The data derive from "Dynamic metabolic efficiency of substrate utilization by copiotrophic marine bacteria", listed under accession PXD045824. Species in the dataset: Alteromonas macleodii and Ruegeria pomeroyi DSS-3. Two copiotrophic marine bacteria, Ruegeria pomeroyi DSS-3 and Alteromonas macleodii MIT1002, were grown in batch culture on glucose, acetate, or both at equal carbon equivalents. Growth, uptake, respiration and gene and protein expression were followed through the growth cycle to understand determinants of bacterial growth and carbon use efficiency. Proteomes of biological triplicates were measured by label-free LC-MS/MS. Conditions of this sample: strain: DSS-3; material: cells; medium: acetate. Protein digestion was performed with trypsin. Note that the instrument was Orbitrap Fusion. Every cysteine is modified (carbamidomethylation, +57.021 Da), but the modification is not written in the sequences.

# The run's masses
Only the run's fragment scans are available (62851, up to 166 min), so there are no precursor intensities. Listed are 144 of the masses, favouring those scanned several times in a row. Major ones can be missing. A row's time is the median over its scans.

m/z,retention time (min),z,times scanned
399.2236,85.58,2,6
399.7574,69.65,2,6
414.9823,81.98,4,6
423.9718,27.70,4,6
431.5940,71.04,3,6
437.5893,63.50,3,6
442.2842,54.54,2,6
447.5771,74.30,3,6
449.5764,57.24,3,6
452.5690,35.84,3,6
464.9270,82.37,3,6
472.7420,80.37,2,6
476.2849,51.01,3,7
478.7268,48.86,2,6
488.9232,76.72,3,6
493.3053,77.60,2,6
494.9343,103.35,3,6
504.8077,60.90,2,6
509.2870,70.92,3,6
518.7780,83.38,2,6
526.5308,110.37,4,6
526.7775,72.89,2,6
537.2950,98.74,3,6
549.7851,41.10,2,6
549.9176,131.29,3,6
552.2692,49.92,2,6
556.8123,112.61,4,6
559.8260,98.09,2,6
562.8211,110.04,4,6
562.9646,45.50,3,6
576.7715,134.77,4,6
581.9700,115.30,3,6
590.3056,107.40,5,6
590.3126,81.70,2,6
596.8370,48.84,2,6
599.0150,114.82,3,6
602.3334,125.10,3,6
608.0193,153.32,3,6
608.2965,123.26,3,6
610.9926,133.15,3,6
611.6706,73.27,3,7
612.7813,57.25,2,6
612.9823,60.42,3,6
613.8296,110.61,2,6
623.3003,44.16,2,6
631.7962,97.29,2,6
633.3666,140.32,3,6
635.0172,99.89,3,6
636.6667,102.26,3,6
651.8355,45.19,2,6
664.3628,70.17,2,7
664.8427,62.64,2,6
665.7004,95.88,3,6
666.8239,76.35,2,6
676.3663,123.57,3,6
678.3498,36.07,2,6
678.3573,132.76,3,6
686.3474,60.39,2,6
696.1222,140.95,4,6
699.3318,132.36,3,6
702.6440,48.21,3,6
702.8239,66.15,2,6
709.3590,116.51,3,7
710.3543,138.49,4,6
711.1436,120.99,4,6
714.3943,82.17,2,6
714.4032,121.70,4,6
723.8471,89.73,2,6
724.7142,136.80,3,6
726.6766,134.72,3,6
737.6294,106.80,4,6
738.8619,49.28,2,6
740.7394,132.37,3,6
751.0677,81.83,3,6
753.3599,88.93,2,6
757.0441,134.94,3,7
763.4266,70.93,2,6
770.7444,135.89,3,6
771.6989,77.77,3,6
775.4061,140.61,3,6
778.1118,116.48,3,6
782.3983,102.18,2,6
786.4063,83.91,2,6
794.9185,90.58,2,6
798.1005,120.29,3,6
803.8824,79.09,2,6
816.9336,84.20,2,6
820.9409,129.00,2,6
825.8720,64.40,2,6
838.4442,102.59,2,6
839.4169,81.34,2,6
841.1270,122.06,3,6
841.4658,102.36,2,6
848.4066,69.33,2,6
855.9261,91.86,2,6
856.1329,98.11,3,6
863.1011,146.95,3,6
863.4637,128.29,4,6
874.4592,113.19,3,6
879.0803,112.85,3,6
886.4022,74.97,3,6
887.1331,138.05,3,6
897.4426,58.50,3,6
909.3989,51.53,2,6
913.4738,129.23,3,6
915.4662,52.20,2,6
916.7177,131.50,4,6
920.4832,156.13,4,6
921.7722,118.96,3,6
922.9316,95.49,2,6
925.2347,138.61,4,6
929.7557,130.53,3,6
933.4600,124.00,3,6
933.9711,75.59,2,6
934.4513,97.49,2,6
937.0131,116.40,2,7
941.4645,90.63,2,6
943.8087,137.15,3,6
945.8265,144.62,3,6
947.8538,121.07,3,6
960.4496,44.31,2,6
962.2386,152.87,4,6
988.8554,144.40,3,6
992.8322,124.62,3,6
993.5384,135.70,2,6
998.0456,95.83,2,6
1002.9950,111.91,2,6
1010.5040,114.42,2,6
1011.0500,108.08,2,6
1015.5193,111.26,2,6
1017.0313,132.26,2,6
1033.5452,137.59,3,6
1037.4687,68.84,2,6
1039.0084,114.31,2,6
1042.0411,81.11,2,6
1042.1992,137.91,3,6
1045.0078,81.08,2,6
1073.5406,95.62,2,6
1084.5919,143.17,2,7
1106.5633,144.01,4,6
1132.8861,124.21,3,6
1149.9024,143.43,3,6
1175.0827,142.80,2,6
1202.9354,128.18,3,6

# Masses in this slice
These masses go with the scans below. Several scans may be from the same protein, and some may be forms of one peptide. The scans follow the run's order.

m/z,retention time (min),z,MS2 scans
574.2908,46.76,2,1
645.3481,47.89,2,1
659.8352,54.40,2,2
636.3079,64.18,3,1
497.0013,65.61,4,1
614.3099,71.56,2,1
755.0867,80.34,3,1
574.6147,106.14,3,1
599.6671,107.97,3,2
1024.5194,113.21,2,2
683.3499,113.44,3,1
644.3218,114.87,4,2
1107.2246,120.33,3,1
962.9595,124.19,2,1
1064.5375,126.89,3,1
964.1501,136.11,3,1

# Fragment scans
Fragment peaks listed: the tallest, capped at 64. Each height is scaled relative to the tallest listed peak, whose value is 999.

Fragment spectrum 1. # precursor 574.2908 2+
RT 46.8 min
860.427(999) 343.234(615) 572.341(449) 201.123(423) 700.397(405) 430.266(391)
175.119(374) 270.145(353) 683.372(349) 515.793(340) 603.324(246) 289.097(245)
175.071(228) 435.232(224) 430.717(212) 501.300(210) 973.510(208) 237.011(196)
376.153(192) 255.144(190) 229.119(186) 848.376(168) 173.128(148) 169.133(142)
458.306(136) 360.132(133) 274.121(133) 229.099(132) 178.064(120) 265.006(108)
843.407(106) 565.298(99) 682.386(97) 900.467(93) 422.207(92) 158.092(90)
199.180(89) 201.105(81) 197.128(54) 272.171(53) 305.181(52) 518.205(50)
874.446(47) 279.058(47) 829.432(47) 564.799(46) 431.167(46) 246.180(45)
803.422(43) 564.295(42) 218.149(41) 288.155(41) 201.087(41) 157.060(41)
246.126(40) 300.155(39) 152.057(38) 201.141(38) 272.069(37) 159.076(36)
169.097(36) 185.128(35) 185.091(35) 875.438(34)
Assignment: SSICQAASPVK
ID confidence: 99%
Protein: tRNA pseudouridine synthase A (truA, Q5LNR0)
Fragment matches:
b2-H2O: 157.060
internal-AS: 159.076
internal-PV-CO: 169.133
internal-SI-CO: 173.128
b2: 175.071
internal-SP: 185.091
internal-PV: 197.128
internal-SI: 201.123
internal-IC-CO: 246.126
y2: 246.180
b3-H2O: 270.145
internal-IC: 274.121
b3: 288.155
internal-CQ: 289.097
y3: 343.234
internal-CQA: 360.132
y8-NH3^2+: 422.207
y4: 430.266
y8^2+: 430.717
internal-CQAA: 431.167
y5: 501.300
y6: 572.341
y7-H2O: 682.386
y7-NH3: 683.372
y7: 700.397
y8-NH3: 843.407
y8: 860.427
y9: 973.510

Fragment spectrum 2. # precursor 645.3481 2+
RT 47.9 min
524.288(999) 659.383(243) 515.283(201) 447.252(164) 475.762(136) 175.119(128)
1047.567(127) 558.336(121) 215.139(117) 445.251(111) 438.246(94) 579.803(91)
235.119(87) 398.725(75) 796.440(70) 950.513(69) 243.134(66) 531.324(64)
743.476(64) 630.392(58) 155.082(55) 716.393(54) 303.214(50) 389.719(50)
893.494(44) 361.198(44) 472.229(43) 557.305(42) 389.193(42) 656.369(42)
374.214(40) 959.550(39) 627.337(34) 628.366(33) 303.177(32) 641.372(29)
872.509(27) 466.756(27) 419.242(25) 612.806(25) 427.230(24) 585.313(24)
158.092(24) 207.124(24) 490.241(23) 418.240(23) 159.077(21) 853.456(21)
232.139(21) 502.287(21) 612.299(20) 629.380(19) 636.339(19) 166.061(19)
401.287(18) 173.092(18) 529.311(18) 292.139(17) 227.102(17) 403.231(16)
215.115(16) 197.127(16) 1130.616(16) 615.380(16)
Assignment: LEPGPHTIAAAGR
ID confidence: 99%
Protein: tRNA pseudouridine synthase A (truA, Q5LNR0)
Fragment matches:
internal-PG: 155.082
y1-NH3: 158.092
y1: 175.119
internal-PH-CO: 207.124
y2-NH3: 215.115
a2: 215.139
internal-EP: 227.102
y2: 232.139
internal-PH: 235.119
b2: 243.134
internal-GPH: 292.139
y3: 303.177
y4: 374.214
internal-PGPH: 389.193
y8-H2O^2+: 389.719
y8^2+: 398.725
y9-H2O^2+: 438.246
y5: 445.251
y9^2+: 447.252
y10-H2O^2+: 466.756
y10^2+: 475.762
internal-PGPHT: 490.241
y11-H2O^2+: 515.283
y11^2+: 524.288
y6: 558.336
y12-H2O^2+: 579.803
precursor-H2O^2+: 636.339
y7-H2O: 641.372
y7: 659.383
y8: 796.440
y9: 893.494
y10: 950.513
y11: 1047.567
Apparently also in the isolation window: GTGNSELVLDRK (2+), giving b2 159.077, y2 303.214, y3 418.240, y4 531.324, y5 630.392, y6 743.476, y8 959.550, y10 1130.616

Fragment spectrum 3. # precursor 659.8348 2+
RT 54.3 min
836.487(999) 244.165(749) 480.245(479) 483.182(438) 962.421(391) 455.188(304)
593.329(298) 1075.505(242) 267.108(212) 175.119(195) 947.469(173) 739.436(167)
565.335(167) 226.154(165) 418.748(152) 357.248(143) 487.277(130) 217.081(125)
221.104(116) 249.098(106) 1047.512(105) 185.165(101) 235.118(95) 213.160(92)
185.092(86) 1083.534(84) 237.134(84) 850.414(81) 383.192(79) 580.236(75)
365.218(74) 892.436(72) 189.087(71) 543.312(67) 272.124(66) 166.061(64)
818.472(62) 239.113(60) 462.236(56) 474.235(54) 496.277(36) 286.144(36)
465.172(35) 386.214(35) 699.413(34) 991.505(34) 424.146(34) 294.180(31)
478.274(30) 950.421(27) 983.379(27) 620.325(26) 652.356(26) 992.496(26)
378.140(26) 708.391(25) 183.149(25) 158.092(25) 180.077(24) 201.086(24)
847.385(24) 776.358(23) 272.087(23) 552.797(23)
Assignment: SEEHPPVADLPK
ID confidence: 99%
Protein: Adenosine deaminase (add, Q5LPC1)
Fragment matches:
a2: 189.087
b2: 217.081
y2-H2O: 226.154
internal-HP: 235.118
internal-EH-CO: 239.113
y2: 244.165
internal-EH-H2O: 249.098
internal-EH: 267.108
internal-PPV: 294.180
y3: 357.248
internal-PPVA: 365.218
internal-PVAD: 383.192
y8^2+: 418.748
a4: 455.188
b4-H2O: 465.172
y9-H2O^2+: 478.274
internal-PPVAD: 480.245
b4: 483.182
y9^2+: 487.277
internal-PVADL: 496.277
y5: 543.312
b5: 580.236
internal-PPVADL: 593.329
y7: 739.436
b7: 776.358
y8-H2O: 818.472
y8: 836.487
b8: 847.385
b9: 962.421
a10: 1047.512
b10: 1075.505

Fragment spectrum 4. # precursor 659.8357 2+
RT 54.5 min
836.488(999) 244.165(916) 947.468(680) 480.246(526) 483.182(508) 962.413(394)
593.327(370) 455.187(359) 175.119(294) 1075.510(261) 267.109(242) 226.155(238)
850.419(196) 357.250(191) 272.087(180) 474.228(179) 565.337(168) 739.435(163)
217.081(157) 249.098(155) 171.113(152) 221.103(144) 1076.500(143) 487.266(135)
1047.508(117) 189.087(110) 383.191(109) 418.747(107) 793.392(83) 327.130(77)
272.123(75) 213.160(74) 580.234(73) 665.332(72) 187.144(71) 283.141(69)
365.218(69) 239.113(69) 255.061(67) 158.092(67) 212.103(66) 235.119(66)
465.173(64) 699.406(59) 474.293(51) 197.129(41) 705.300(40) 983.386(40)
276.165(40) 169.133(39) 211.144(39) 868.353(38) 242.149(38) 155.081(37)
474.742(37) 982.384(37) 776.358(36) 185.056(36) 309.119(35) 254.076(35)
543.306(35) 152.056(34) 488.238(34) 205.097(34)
Same precursor as scan 3 and at about the same time. Shared peaks include scan 3's b7, b9, b10, y2, y3, y7, y8 and y8^2+.
Assignment: SEEHPPVADLPK
ID confidence: 99%
Protein: Adenosine deaminase (add, Q5LPC1)
Fragment matches:
a2: 189.087
b2: 217.081
y2-H2O: 226.155
y2: 244.165
y3: 357.250
internal-PPVA: 365.218
internal-PVAD: 383.191
y8^2+: 418.747
a4: 455.187
b4-H2O: 465.173
internal-PPVAD: 480.246
b4: 483.182
b5: 580.234
internal-PPVADL: 593.327
y7: 739.435
b7: 776.358
y8: 836.488
b9: 962.413
a10: 1047.508
b10: 1075.510

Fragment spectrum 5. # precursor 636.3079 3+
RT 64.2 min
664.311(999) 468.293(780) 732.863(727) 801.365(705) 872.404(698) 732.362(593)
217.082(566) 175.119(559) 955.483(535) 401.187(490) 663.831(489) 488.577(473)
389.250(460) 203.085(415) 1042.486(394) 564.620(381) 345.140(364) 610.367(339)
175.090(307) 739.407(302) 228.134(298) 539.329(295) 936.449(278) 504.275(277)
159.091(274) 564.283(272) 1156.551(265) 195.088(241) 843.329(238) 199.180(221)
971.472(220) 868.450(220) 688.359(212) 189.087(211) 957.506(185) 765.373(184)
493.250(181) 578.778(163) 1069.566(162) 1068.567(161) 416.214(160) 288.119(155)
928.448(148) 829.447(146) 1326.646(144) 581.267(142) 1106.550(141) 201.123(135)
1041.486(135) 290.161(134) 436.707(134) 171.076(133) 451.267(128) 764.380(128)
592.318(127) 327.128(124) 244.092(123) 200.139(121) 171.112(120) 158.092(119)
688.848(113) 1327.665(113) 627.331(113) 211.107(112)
Assignment: TDAGVHGLGQVAHCDLTR
ID confidence: 99%
Protein: tRNA pseudouridine synthase A (truA, Q5LNR0)
Fragment matches:
y1-NH3: 158.092
internal-GL: 171.112
y1: 175.119
a2: 189.087
internal-HG: 195.088
internal-QV-CO: 200.139
b2: 217.082
internal-QV: 228.134
internal-DAG: 244.092
b3: 288.119
b4-H2O: 327.128
b4: 345.140
y3: 389.250
y6^2+: 401.187
y7^2+: 436.707
y4: 504.275
y16^3+: 564.283
y16^3+ iso1: 564.620
y10^2+: 578.778
b6: 581.267
y12^2+: 663.831
y5: 664.311
y13^2+: 732.362
y13^2+ iso1: 732.863
y6: 801.365
y7: 872.404
b10: 936.449
y8: 971.472
b12: 1106.550
y10: 1156.551
y12: 1326.646

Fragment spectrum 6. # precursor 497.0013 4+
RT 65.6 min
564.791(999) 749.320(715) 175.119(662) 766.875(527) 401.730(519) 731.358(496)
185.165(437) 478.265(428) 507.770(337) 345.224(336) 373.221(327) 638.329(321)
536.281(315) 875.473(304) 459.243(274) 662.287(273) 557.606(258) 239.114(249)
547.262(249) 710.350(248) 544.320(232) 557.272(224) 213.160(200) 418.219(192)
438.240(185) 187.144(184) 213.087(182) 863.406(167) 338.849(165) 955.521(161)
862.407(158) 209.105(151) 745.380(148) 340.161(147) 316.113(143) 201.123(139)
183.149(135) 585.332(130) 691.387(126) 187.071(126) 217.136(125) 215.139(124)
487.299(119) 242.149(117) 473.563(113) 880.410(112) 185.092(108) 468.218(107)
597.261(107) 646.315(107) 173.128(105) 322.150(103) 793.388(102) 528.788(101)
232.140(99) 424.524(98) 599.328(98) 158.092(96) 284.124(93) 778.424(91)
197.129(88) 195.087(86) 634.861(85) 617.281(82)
Assignment: LTTHAGEFGGPDSVRDAVR
ID confidence: 99%
Protein: Adenosine deaminase (add, Q5LPC1)
Fragment matches:
y1-NH3: 158.092
y1: 175.119
internal-PD-CO: 185.092
internal-GE: 187.071
a2: 187.144
b2-H2O: 197.129
internal-HA: 209.105
internal-PD: 213.087
b2: 215.139
internal-TH: 239.114
internal-TTH-H2O: 322.150
y9^3+: 338.849
internal-TTH: 340.161
y3: 345.224
y7^2+: 401.730
y8^2+: 459.243
y9^2+: 507.770
y10^2+: 536.281
y16^3+: 557.272
y16^3+ iso1: 557.606
y11^2+: 564.791
y5-NH3: 599.328
y12^2+: 638.329
b7: 710.350
y14^2+: 731.358
y15^2+: 766.875
Apparently also in the isolation window: GALSDEWGR (2+), giving y2 232.140, b3 242.149, y3 418.219, y4 547.262, y5 662.287, y6 749.320, y7 862.407

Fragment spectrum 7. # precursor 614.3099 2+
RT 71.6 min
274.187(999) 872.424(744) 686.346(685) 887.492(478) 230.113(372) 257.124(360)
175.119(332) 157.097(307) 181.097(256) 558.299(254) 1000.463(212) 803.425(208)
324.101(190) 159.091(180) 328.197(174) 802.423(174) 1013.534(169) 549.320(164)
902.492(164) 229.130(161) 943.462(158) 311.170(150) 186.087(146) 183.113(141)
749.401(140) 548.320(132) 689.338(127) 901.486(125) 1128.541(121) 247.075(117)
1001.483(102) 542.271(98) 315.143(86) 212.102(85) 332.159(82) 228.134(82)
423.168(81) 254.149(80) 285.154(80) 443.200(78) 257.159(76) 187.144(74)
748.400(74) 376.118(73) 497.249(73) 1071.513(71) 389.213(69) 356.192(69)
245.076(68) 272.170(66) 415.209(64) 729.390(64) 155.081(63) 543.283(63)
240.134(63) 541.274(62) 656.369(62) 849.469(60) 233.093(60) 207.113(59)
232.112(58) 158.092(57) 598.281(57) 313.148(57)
Assignment: VGAGAWAPEDVR
ID confidence: 99%
Protein: tRNA pseudouridine synthase A (truA, Q5LNR0)
Fragment matches:
b2: 157.097
y1-NH3: 158.092
Imm-W: 159.091
y1: 175.119
internal-GAG: 186.087
b3: 228.134
internal-ED: 245.076
internal-GAGA: 257.124
y2-NH3: 257.159
y2: 274.187
b4: 285.154
internal-GAW: 315.143
a5: 328.197
b5: 356.192
y3: 389.213
b6: 542.271
y5-NH3: 598.281
y6: 686.346
y7: 872.424
y8: 943.462
y10: 1071.513
y11: 1128.541

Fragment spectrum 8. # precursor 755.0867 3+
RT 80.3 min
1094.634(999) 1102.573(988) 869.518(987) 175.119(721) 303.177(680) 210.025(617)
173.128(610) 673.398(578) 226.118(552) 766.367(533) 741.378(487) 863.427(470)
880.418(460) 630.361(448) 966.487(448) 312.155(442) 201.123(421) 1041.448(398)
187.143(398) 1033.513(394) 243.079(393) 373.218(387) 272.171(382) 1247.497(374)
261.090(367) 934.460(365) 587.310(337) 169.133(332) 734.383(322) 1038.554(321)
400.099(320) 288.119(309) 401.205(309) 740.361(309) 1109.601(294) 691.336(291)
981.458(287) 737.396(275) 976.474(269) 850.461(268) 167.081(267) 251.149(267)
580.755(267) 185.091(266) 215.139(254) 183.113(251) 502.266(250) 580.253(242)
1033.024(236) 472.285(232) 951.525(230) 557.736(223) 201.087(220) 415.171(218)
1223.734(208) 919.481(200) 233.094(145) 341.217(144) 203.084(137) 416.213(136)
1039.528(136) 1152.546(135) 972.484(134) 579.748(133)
Assignment: LSEALNYHLKPQPVAITAAAR
ID confidence: 90%
Protein: tRNA pseudouridine synthase A (truA, Q5LNR0)
Fragment matches:
a2: 173.128
y1: 175.119
b2-H2O: 183.113
b2: 201.123
internal-SEA: 288.119
b3-H2O: 312.155
b4: 401.205
internal-NYH: 415.171
y7: 673.398
b13-H2O^2+: 737.396
y9: 869.518
y11: 1094.634

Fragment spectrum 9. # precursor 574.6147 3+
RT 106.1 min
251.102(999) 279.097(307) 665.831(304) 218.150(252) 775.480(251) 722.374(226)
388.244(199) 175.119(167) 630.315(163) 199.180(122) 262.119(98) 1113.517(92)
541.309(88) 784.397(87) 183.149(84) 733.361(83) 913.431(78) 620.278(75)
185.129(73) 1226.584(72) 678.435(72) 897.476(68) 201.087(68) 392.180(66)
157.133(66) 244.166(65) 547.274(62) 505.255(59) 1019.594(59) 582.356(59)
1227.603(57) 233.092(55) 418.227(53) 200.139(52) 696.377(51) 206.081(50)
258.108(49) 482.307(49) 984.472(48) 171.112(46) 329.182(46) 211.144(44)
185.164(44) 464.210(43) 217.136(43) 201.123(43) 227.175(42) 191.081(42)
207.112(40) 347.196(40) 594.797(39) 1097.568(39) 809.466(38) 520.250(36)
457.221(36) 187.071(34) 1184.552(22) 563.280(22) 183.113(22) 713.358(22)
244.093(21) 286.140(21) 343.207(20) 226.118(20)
Assignment: DYLAAIRDAADEAEAK
ID confidence: 99%
Protein: Adenosine deaminase (add, Q5LPC1)
Fragment matches:
internal-LA-CO: 157.133
internal-LA: 185.129
internal-DA: 187.071
y2-H2O: 200.139
internal-EA: 201.087
y2-NH3: 201.123
y2: 218.150
a2: 251.102
internal-DAA: 258.108
b2: 279.097
y3-H2O: 329.182
y3: 347.196
b3: 392.180
y4: 418.227
y5: 547.274
y11^2+: 594.797
y12^2+: 630.315
y13^2+: 665.831
y14^2+: 722.374

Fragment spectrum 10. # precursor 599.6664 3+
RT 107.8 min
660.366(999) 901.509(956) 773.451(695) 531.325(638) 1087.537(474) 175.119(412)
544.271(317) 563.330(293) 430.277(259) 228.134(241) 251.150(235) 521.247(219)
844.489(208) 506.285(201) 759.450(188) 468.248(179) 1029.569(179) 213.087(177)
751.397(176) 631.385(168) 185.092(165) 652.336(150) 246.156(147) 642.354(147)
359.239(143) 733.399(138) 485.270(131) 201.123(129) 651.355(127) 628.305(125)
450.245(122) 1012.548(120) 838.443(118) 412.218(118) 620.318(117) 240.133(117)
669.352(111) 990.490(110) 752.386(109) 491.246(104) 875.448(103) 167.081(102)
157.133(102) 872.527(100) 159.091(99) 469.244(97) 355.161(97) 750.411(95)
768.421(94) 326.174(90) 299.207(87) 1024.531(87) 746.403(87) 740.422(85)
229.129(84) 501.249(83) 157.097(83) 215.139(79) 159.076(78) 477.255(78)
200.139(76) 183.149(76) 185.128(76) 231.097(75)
Assignment: QKDLPSVQGAIETALAR
ID confidence: 99%
Protein: tRNA pseudouridine synthase A (truA, Q5LNR0)
Fragment matches:
internal-PS-CO: 157.097
internal-AI-CO: 157.133
internal-PS-H2O: 167.081
y1: 175.119
internal-PS: 185.092
internal-AI: 185.128
internal-VQ-CO: 200.139
internal-ET-H2O: 213.087
internal-VQ: 228.134
y2-NH3: 229.129
internal-ET: 231.097
b2-NH3: 240.133
y2: 246.156
b6-H2O^2+: 326.174
b3-NH3: 355.161
y3: 359.239
internal-PSVQ: 412.218
y4: 430.277
b4-NH3: 468.248
b9^2+: 477.255
b4: 485.270
y10-H2O^2+: 506.285
y5: 531.325
y6-H2O: 642.354
b6-NH3: 652.336
y6: 660.366
b6: 669.352
b7-H2O: 750.411
b7-NH3: 751.397
b7: 768.421
y7: 773.451
y8: 844.489
y9: 901.509
y10-NH3: 1012.548
b10: 1024.531
y10: 1029.569
Apparently also in the isolation window: AGLAHIPVIVGGIIPDEDSQKLR (4+), giving b5 450.245, b6 563.330, y5 631.385, b8 759.450, y8 990.490, y9 1087.537

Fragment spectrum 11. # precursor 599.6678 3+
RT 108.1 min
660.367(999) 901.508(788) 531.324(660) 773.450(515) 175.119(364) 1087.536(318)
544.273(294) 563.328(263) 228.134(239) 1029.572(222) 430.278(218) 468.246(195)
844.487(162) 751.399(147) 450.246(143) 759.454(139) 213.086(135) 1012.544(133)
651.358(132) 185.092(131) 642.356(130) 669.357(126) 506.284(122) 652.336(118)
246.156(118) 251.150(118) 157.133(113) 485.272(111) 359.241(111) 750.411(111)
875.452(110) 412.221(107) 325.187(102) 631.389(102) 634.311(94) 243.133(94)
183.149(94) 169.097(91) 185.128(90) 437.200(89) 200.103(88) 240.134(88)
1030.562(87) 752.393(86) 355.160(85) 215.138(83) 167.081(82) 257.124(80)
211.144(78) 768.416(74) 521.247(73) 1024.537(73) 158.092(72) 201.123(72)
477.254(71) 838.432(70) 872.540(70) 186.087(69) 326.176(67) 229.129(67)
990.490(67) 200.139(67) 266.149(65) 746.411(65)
Same precursor as scan 10 and at about the same time. The peaks in common include scan 10's y3, y4, y5, y6, y7, y8, y9 and y10.
Assignment: QKDLPSVQGAIETALAR
ID confidence: 99%
Protein: tRNA pseudouridine synthase A (truA, Q5LNR0)
Fragment matches:
internal-AI-CO: 157.133
y1-NH3: 158.092
internal-PS-H2O: 167.081
y1: 175.119
internal-LP-CO: 183.149
internal-PS: 185.092
internal-AI: 185.128
internal-QG: 186.087
internal-VQ-CO: 200.139
internal-LP: 211.144
internal-IE-CO: 215.138
internal-VQ: 228.134
y2-NH3: 229.129
b2-NH3: 240.134
internal-IE: 243.133
y2: 246.156
internal-QGA: 257.124
b6-H2O^2+: 326.176
b3-NH3: 355.160
y3: 359.241
internal-PSVQ: 412.221
y4: 430.278
b4-NH3: 468.246
b9^2+: 477.254
b4: 485.272
y10-H2O^2+: 506.284
y5: 531.324
y6-H2O: 642.356
b6-NH3: 652.336
y6: 660.367
b6: 669.357
b7-H2O: 750.411
b7-NH3: 751.399
y7: 773.450
y8: 844.487
y9: 901.508
y10-NH3: 1012.544
b10: 1024.537
y10: 1029.572

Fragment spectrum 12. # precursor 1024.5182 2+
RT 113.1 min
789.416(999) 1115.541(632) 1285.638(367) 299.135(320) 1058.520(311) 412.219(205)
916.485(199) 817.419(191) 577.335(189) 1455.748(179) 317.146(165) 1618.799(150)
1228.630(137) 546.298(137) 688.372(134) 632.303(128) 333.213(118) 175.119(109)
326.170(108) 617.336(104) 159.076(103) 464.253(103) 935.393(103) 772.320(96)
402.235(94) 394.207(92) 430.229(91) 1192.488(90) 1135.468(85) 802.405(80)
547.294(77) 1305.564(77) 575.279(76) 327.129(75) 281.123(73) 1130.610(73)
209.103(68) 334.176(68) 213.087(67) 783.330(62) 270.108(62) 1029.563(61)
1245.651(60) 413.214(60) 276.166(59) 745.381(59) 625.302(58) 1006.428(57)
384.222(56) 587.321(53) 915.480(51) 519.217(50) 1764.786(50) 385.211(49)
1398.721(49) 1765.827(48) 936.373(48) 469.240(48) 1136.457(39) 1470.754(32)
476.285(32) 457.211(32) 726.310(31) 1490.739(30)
Assignment: SAGTIYGLGLGPGDPDLMSVK
ID confidence: 99%
Protein: Precorrin-2 C20-methyltransferase (cobI, Q5LPI2)
Fragment matches:
b2: 159.076
internal-DP: 213.087
internal-PGD: 270.108
b4-H2O: 299.135
b4: 317.146
internal-PDL: 326.170
internal-GPGD: 327.129
y3: 333.213
internal-IYG: 334.176
a5: 402.235
b5-H2O: 412.219
b5: 430.229
internal-PDLM: 457.211
y4: 464.253
b6-H2O: 575.279
y5: 577.335
b7-H2O: 632.303
b8-H2O: 745.381
y7: 789.416
b9-H2O: 802.405
b10-H2O: 915.480
y10: 1058.520
y11: 1115.541
y12: 1228.630
y13: 1285.638
y14: 1398.721
y15: 1455.748
y16: 1618.799
Apparently also in the isolation window: HAYGEDVYAEGISGMDEDTLVEAAGNVTR (3+), giving y1 175.119, b2 209.103, y2 276.166, y5 546.298, y6 617.336, y7 688.372, b7 772.320, y8 817.419, y9 916.485, b8 935.393, b9 1006.428, y10 1029.563, y11 1130.610, b10 1135.468, b11 1192.488, b12 1305.564

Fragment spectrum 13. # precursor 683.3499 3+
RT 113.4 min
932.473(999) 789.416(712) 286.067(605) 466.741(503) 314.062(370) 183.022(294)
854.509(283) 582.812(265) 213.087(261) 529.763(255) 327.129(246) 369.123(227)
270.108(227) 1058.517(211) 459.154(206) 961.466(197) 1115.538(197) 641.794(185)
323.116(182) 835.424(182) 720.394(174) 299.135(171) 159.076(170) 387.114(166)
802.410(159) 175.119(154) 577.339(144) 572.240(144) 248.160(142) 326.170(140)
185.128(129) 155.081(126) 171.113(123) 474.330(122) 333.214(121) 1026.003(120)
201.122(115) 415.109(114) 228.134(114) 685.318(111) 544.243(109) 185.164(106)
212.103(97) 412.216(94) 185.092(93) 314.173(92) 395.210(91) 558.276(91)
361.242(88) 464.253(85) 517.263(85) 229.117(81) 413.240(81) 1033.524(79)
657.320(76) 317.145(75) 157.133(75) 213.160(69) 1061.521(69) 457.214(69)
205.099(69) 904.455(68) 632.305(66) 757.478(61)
Same neutral mass as scan 12, in a different charge state and at about the same time. Recurring here: scan 12's b2, b4, y3, y4, y5, y7, y10 and y11.
Assignment: SAGTIYGLGLGPGDPDLMSVK
ID confidence: 99%
Protein: Precorrin-2 C20-methyltransferase (cobI, Q5LPI2)
Fragment matches:
b2: 159.076
internal-GPG: 212.103
internal-GLG: 228.134
internal-PGD: 270.108
b4-H2O: 299.135
b4: 317.145
internal-PDL: 326.170
internal-GPGD: 327.129
y3: 333.214
y7^2+: 395.210
b5-H2O: 412.216
internal-PDLM: 457.214
y4: 464.253
y10^2+: 529.763
internal-PDLMS: 544.243
y11^2+: 558.276
y5: 577.339
b7-H2O: 632.305
y7: 789.416
b9-H2O: 802.410
y9: 961.466
y10: 1058.517
y11: 1115.538

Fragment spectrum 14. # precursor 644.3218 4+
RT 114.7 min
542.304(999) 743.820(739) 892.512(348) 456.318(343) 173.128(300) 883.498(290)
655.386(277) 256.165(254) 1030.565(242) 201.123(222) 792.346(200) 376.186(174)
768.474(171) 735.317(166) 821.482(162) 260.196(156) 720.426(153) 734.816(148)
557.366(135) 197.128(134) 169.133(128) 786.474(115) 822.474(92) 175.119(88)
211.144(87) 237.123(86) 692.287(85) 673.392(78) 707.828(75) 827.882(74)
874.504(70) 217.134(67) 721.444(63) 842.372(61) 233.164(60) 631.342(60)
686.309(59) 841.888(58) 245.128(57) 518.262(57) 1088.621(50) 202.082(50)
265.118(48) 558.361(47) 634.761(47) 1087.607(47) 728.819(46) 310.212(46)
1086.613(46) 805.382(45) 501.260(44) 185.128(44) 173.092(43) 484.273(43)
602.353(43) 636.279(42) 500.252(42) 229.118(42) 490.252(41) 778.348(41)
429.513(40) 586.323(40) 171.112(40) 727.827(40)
Assignment: no confident match

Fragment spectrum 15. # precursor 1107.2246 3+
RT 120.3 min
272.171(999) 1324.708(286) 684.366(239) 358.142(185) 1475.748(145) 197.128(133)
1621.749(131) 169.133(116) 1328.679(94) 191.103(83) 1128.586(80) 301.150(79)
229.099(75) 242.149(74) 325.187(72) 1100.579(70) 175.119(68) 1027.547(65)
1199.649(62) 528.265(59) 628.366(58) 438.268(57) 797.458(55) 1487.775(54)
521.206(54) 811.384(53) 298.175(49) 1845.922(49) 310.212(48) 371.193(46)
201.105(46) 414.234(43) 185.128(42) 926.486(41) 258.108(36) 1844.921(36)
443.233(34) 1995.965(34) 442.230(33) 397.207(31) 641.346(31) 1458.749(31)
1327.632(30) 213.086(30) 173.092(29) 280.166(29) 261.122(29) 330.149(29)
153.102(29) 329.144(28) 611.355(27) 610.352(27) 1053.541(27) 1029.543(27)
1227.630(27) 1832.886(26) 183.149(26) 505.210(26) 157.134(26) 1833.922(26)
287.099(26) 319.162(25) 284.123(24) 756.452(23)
Assignment: KIVNGMLSEGAVEFPMEYPVTTEIPVTDPR
ID confidence: 99%
Protein: Precorrin-2 C20-methyltransferase (cobI, Q5LPI2)
Fragment matches:
internal-PV-CO: 169.133
y1: 175.119
internal-PV: 197.128
internal-PM-CO: 201.105
internal-DP: 213.086
internal-PM: 229.099
internal-EGA: 258.108
internal-YP: 261.122
y2: 272.171
internal-PVT-H2O: 280.166
internal-PVT: 298.175
internal-IPV: 310.212
internal-PME: 358.142
b4-NH3: 438.268
internal-EFPM: 505.210
internal-PMEY: 521.206
internal-PVTTE: 528.265
internal-PVTTEI: 641.346
y6: 684.366
b7: 756.452
y7: 797.458
y8: 926.486
y9: 1027.547
b10: 1029.543
b11: 1100.579
y10: 1128.586
b12: 1199.649
y12: 1324.708
b13: 1328.679
b14-NH3: 1458.749
b14: 1475.748
y13: 1487.775
b17: 1832.886
y16: 1844.921
y16 iso1: 1845.922
b18: 1995.965

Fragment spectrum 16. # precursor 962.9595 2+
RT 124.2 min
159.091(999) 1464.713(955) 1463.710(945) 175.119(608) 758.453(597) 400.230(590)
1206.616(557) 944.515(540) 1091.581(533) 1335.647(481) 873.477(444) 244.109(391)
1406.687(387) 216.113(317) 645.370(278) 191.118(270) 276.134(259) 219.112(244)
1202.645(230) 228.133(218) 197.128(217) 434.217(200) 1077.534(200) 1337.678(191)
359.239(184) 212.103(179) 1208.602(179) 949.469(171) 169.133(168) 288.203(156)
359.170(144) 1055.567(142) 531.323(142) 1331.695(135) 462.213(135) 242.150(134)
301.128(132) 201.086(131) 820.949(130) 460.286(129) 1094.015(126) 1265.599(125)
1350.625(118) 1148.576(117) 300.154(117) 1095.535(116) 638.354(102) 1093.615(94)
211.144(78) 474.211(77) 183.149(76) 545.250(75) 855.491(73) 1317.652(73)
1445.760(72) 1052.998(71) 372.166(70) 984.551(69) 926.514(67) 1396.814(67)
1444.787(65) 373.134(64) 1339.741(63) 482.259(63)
Assignment: AFGWGAEDFADLNATALR
ID confidence: 99%
Protein: Adenosine deaminase (add, Q5LPC1)
Fragment matches:
Imm-W: 159.091
y1: 175.119
a2: 191.118
internal-AE: 201.086
internal-GW-CO: 216.113
b2: 219.112
internal-LN: 228.133
internal-GW: 244.109
b3: 276.134
y2: 288.203
internal-ADL: 300.154
internal-GWG: 301.128
y3: 359.239
internal-GWGA: 372.166
internal-GAED: 373.134
a4: 434.217
y4: 460.286
b4: 462.213
y5: 531.323
y6: 645.370
y7: 758.453
y8: 873.477
y9-H2O: 926.514
y9: 944.515
y10: 1091.581
y11: 1206.616
y12-H2O: 1317.652
y12: 1335.647
y13: 1406.687
y14: 1463.710
y14 iso1: 1464.713

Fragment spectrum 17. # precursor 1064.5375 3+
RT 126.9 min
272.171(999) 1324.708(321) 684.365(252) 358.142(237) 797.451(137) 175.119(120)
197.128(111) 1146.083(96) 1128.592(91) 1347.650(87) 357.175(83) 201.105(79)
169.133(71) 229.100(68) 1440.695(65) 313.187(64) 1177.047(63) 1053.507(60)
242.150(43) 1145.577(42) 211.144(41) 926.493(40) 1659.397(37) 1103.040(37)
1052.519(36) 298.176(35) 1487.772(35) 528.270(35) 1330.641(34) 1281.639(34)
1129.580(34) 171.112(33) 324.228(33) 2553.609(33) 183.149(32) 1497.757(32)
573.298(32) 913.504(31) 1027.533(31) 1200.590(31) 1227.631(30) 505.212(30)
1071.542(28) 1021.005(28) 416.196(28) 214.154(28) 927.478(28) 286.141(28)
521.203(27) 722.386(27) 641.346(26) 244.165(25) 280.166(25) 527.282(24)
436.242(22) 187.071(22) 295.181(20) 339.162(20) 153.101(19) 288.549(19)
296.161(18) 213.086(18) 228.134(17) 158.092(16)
Compared with scan 15, this peptide measures about 128.06 Da lighter. Shared peaks include scan 15's y2, y6, y7, y8, y9, y10, y12 and y13.
Assignment: IVNGMLSEGAVEFPMEYPVTTEIPVTDPR
ID confidence: 90%
Protein: Precorrin-2 C20-methyltransferase (cobI, Q5LPI2)
Fragment matches:
y1-NH3: 158.092
internal-PV-CO: 169.133
internal-AV: 171.112
y1: 175.119
internal-IP-CO: 183.149
internal-EG: 187.071
internal-PV: 197.128
internal-PM-CO: 201.105
internal-IP: 211.144
internal-DP: 213.086
internal-GAV: 228.134
internal-PM: 229.100
y2: 272.171
internal-PVT-H2O: 280.166
internal-PVT: 298.176
internal-EGAV: 357.175
internal-PME: 358.142
internal-NGML: 416.196
internal-EFPM: 505.212
internal-PMEY: 521.203
internal-PVTTEI: 641.346
y6: 684.365
y7: 797.451
y8: 926.493
y9: 1027.533
b11: 1071.542
y10: 1128.592
b12: 1200.590
y12: 1324.708
b13-NH3: 1330.641
b13: 1347.650
y13: 1487.772

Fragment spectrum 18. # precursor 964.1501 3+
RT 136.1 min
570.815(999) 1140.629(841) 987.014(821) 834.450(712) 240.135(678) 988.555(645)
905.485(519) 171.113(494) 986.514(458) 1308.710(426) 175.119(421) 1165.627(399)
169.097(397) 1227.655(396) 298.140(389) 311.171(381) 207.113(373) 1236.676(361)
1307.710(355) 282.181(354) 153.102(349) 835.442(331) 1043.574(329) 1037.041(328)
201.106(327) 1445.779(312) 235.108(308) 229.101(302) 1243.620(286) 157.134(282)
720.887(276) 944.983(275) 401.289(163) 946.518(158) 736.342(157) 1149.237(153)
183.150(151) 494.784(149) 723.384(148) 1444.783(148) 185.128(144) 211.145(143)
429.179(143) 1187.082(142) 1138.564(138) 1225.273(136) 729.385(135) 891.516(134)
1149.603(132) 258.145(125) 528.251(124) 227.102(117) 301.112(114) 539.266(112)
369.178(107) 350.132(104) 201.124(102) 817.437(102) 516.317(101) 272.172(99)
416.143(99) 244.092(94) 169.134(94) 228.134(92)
Assignment: AVSFDGQDVPAEMVHAAFLAPLAASYGR
ID confidence: 90%
Protein: Isochorismatase family protein (SPO3572, Q5LMJ1)
Fragment matches:
b2-H2O: 153.102
b2: 171.113
y1: 175.119
b3-H2O: 240.135
b3: 258.145
internal-LAP: 282.181
internal-PAE: 298.140
internal-DGQ: 301.112
internal-SFD: 350.132
internal-DGQD: 416.143
internal-PAEM: 429.179
internal-PAEMV: 528.251
y8: 834.450
y9: 905.485
y19^2+: 986.514
y19^2+ iso1: 987.014
y11: 1165.627
y12: 1236.676
y24^2+: 1243.620
y13: 1307.710
y13 iso1: 1308.710
y14: 1444.783

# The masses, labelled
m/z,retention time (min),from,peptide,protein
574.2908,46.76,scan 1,SSICQAASPVK,truA
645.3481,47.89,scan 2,LEPGPHTIAAAGR,truA
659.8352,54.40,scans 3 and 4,SEEHPPVADLPK,add
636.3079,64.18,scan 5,TDAGVHGLGQVAHCDLTR,truA
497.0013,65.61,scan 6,LTTHAGEFGGPDSVRDAVR,add
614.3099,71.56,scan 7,VGAGAWAPEDVR,truA
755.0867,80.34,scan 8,LSEALNYHLKPQPVAITAAAR,truA
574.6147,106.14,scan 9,DYLAAIRDAADEAEAK,add
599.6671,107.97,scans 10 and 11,QKDLPSVQGAIETALAR,truA
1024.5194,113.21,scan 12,SAGTIYGLGLGPGDPDLMSVK,cobI
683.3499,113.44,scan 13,SAGTIYGLGLGPGDPDLMSVK,cobI
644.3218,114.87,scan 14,unknown,-
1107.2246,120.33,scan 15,KIVNGMLSEGAVEFPMEYPVTTEIPVTDPR,cobI
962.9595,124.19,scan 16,AFGWGAEDFADLNATALR,add
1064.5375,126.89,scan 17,IVNGMLSEGAVEFPMEYPVTTEIPVTDPR,cobI
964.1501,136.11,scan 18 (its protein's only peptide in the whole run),AVSFDGQDVPAEMVHAAFLAPLAASYGR,Isochorismatase family protein (Q5LMJ1) (rests on one peptide)

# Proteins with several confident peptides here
- Scans 1, 2, 5, 7, 8, 10 and 11: 6 peptides of tRNA pseudouridine synthase A (truA, Q5LNR0). These scans cover residues 21-68, 75-95, 159-169 and 211-222 of its 262 residues.
- Scans 3, 4, 6, 9 and 16: 4 peptides of Adenosine deaminase (add, Q5LPC1). These scans cover residues 2-13, 113-128, 194-212 and 297-314 of its 333 residues.
- Scans 12, 13, 15 and 17: 3 peptides of Precorrin-2 C20-methyltransferase (cobI, Q5LPI2). These scans cover residues 2-22 and 47-76 of its 242 residues.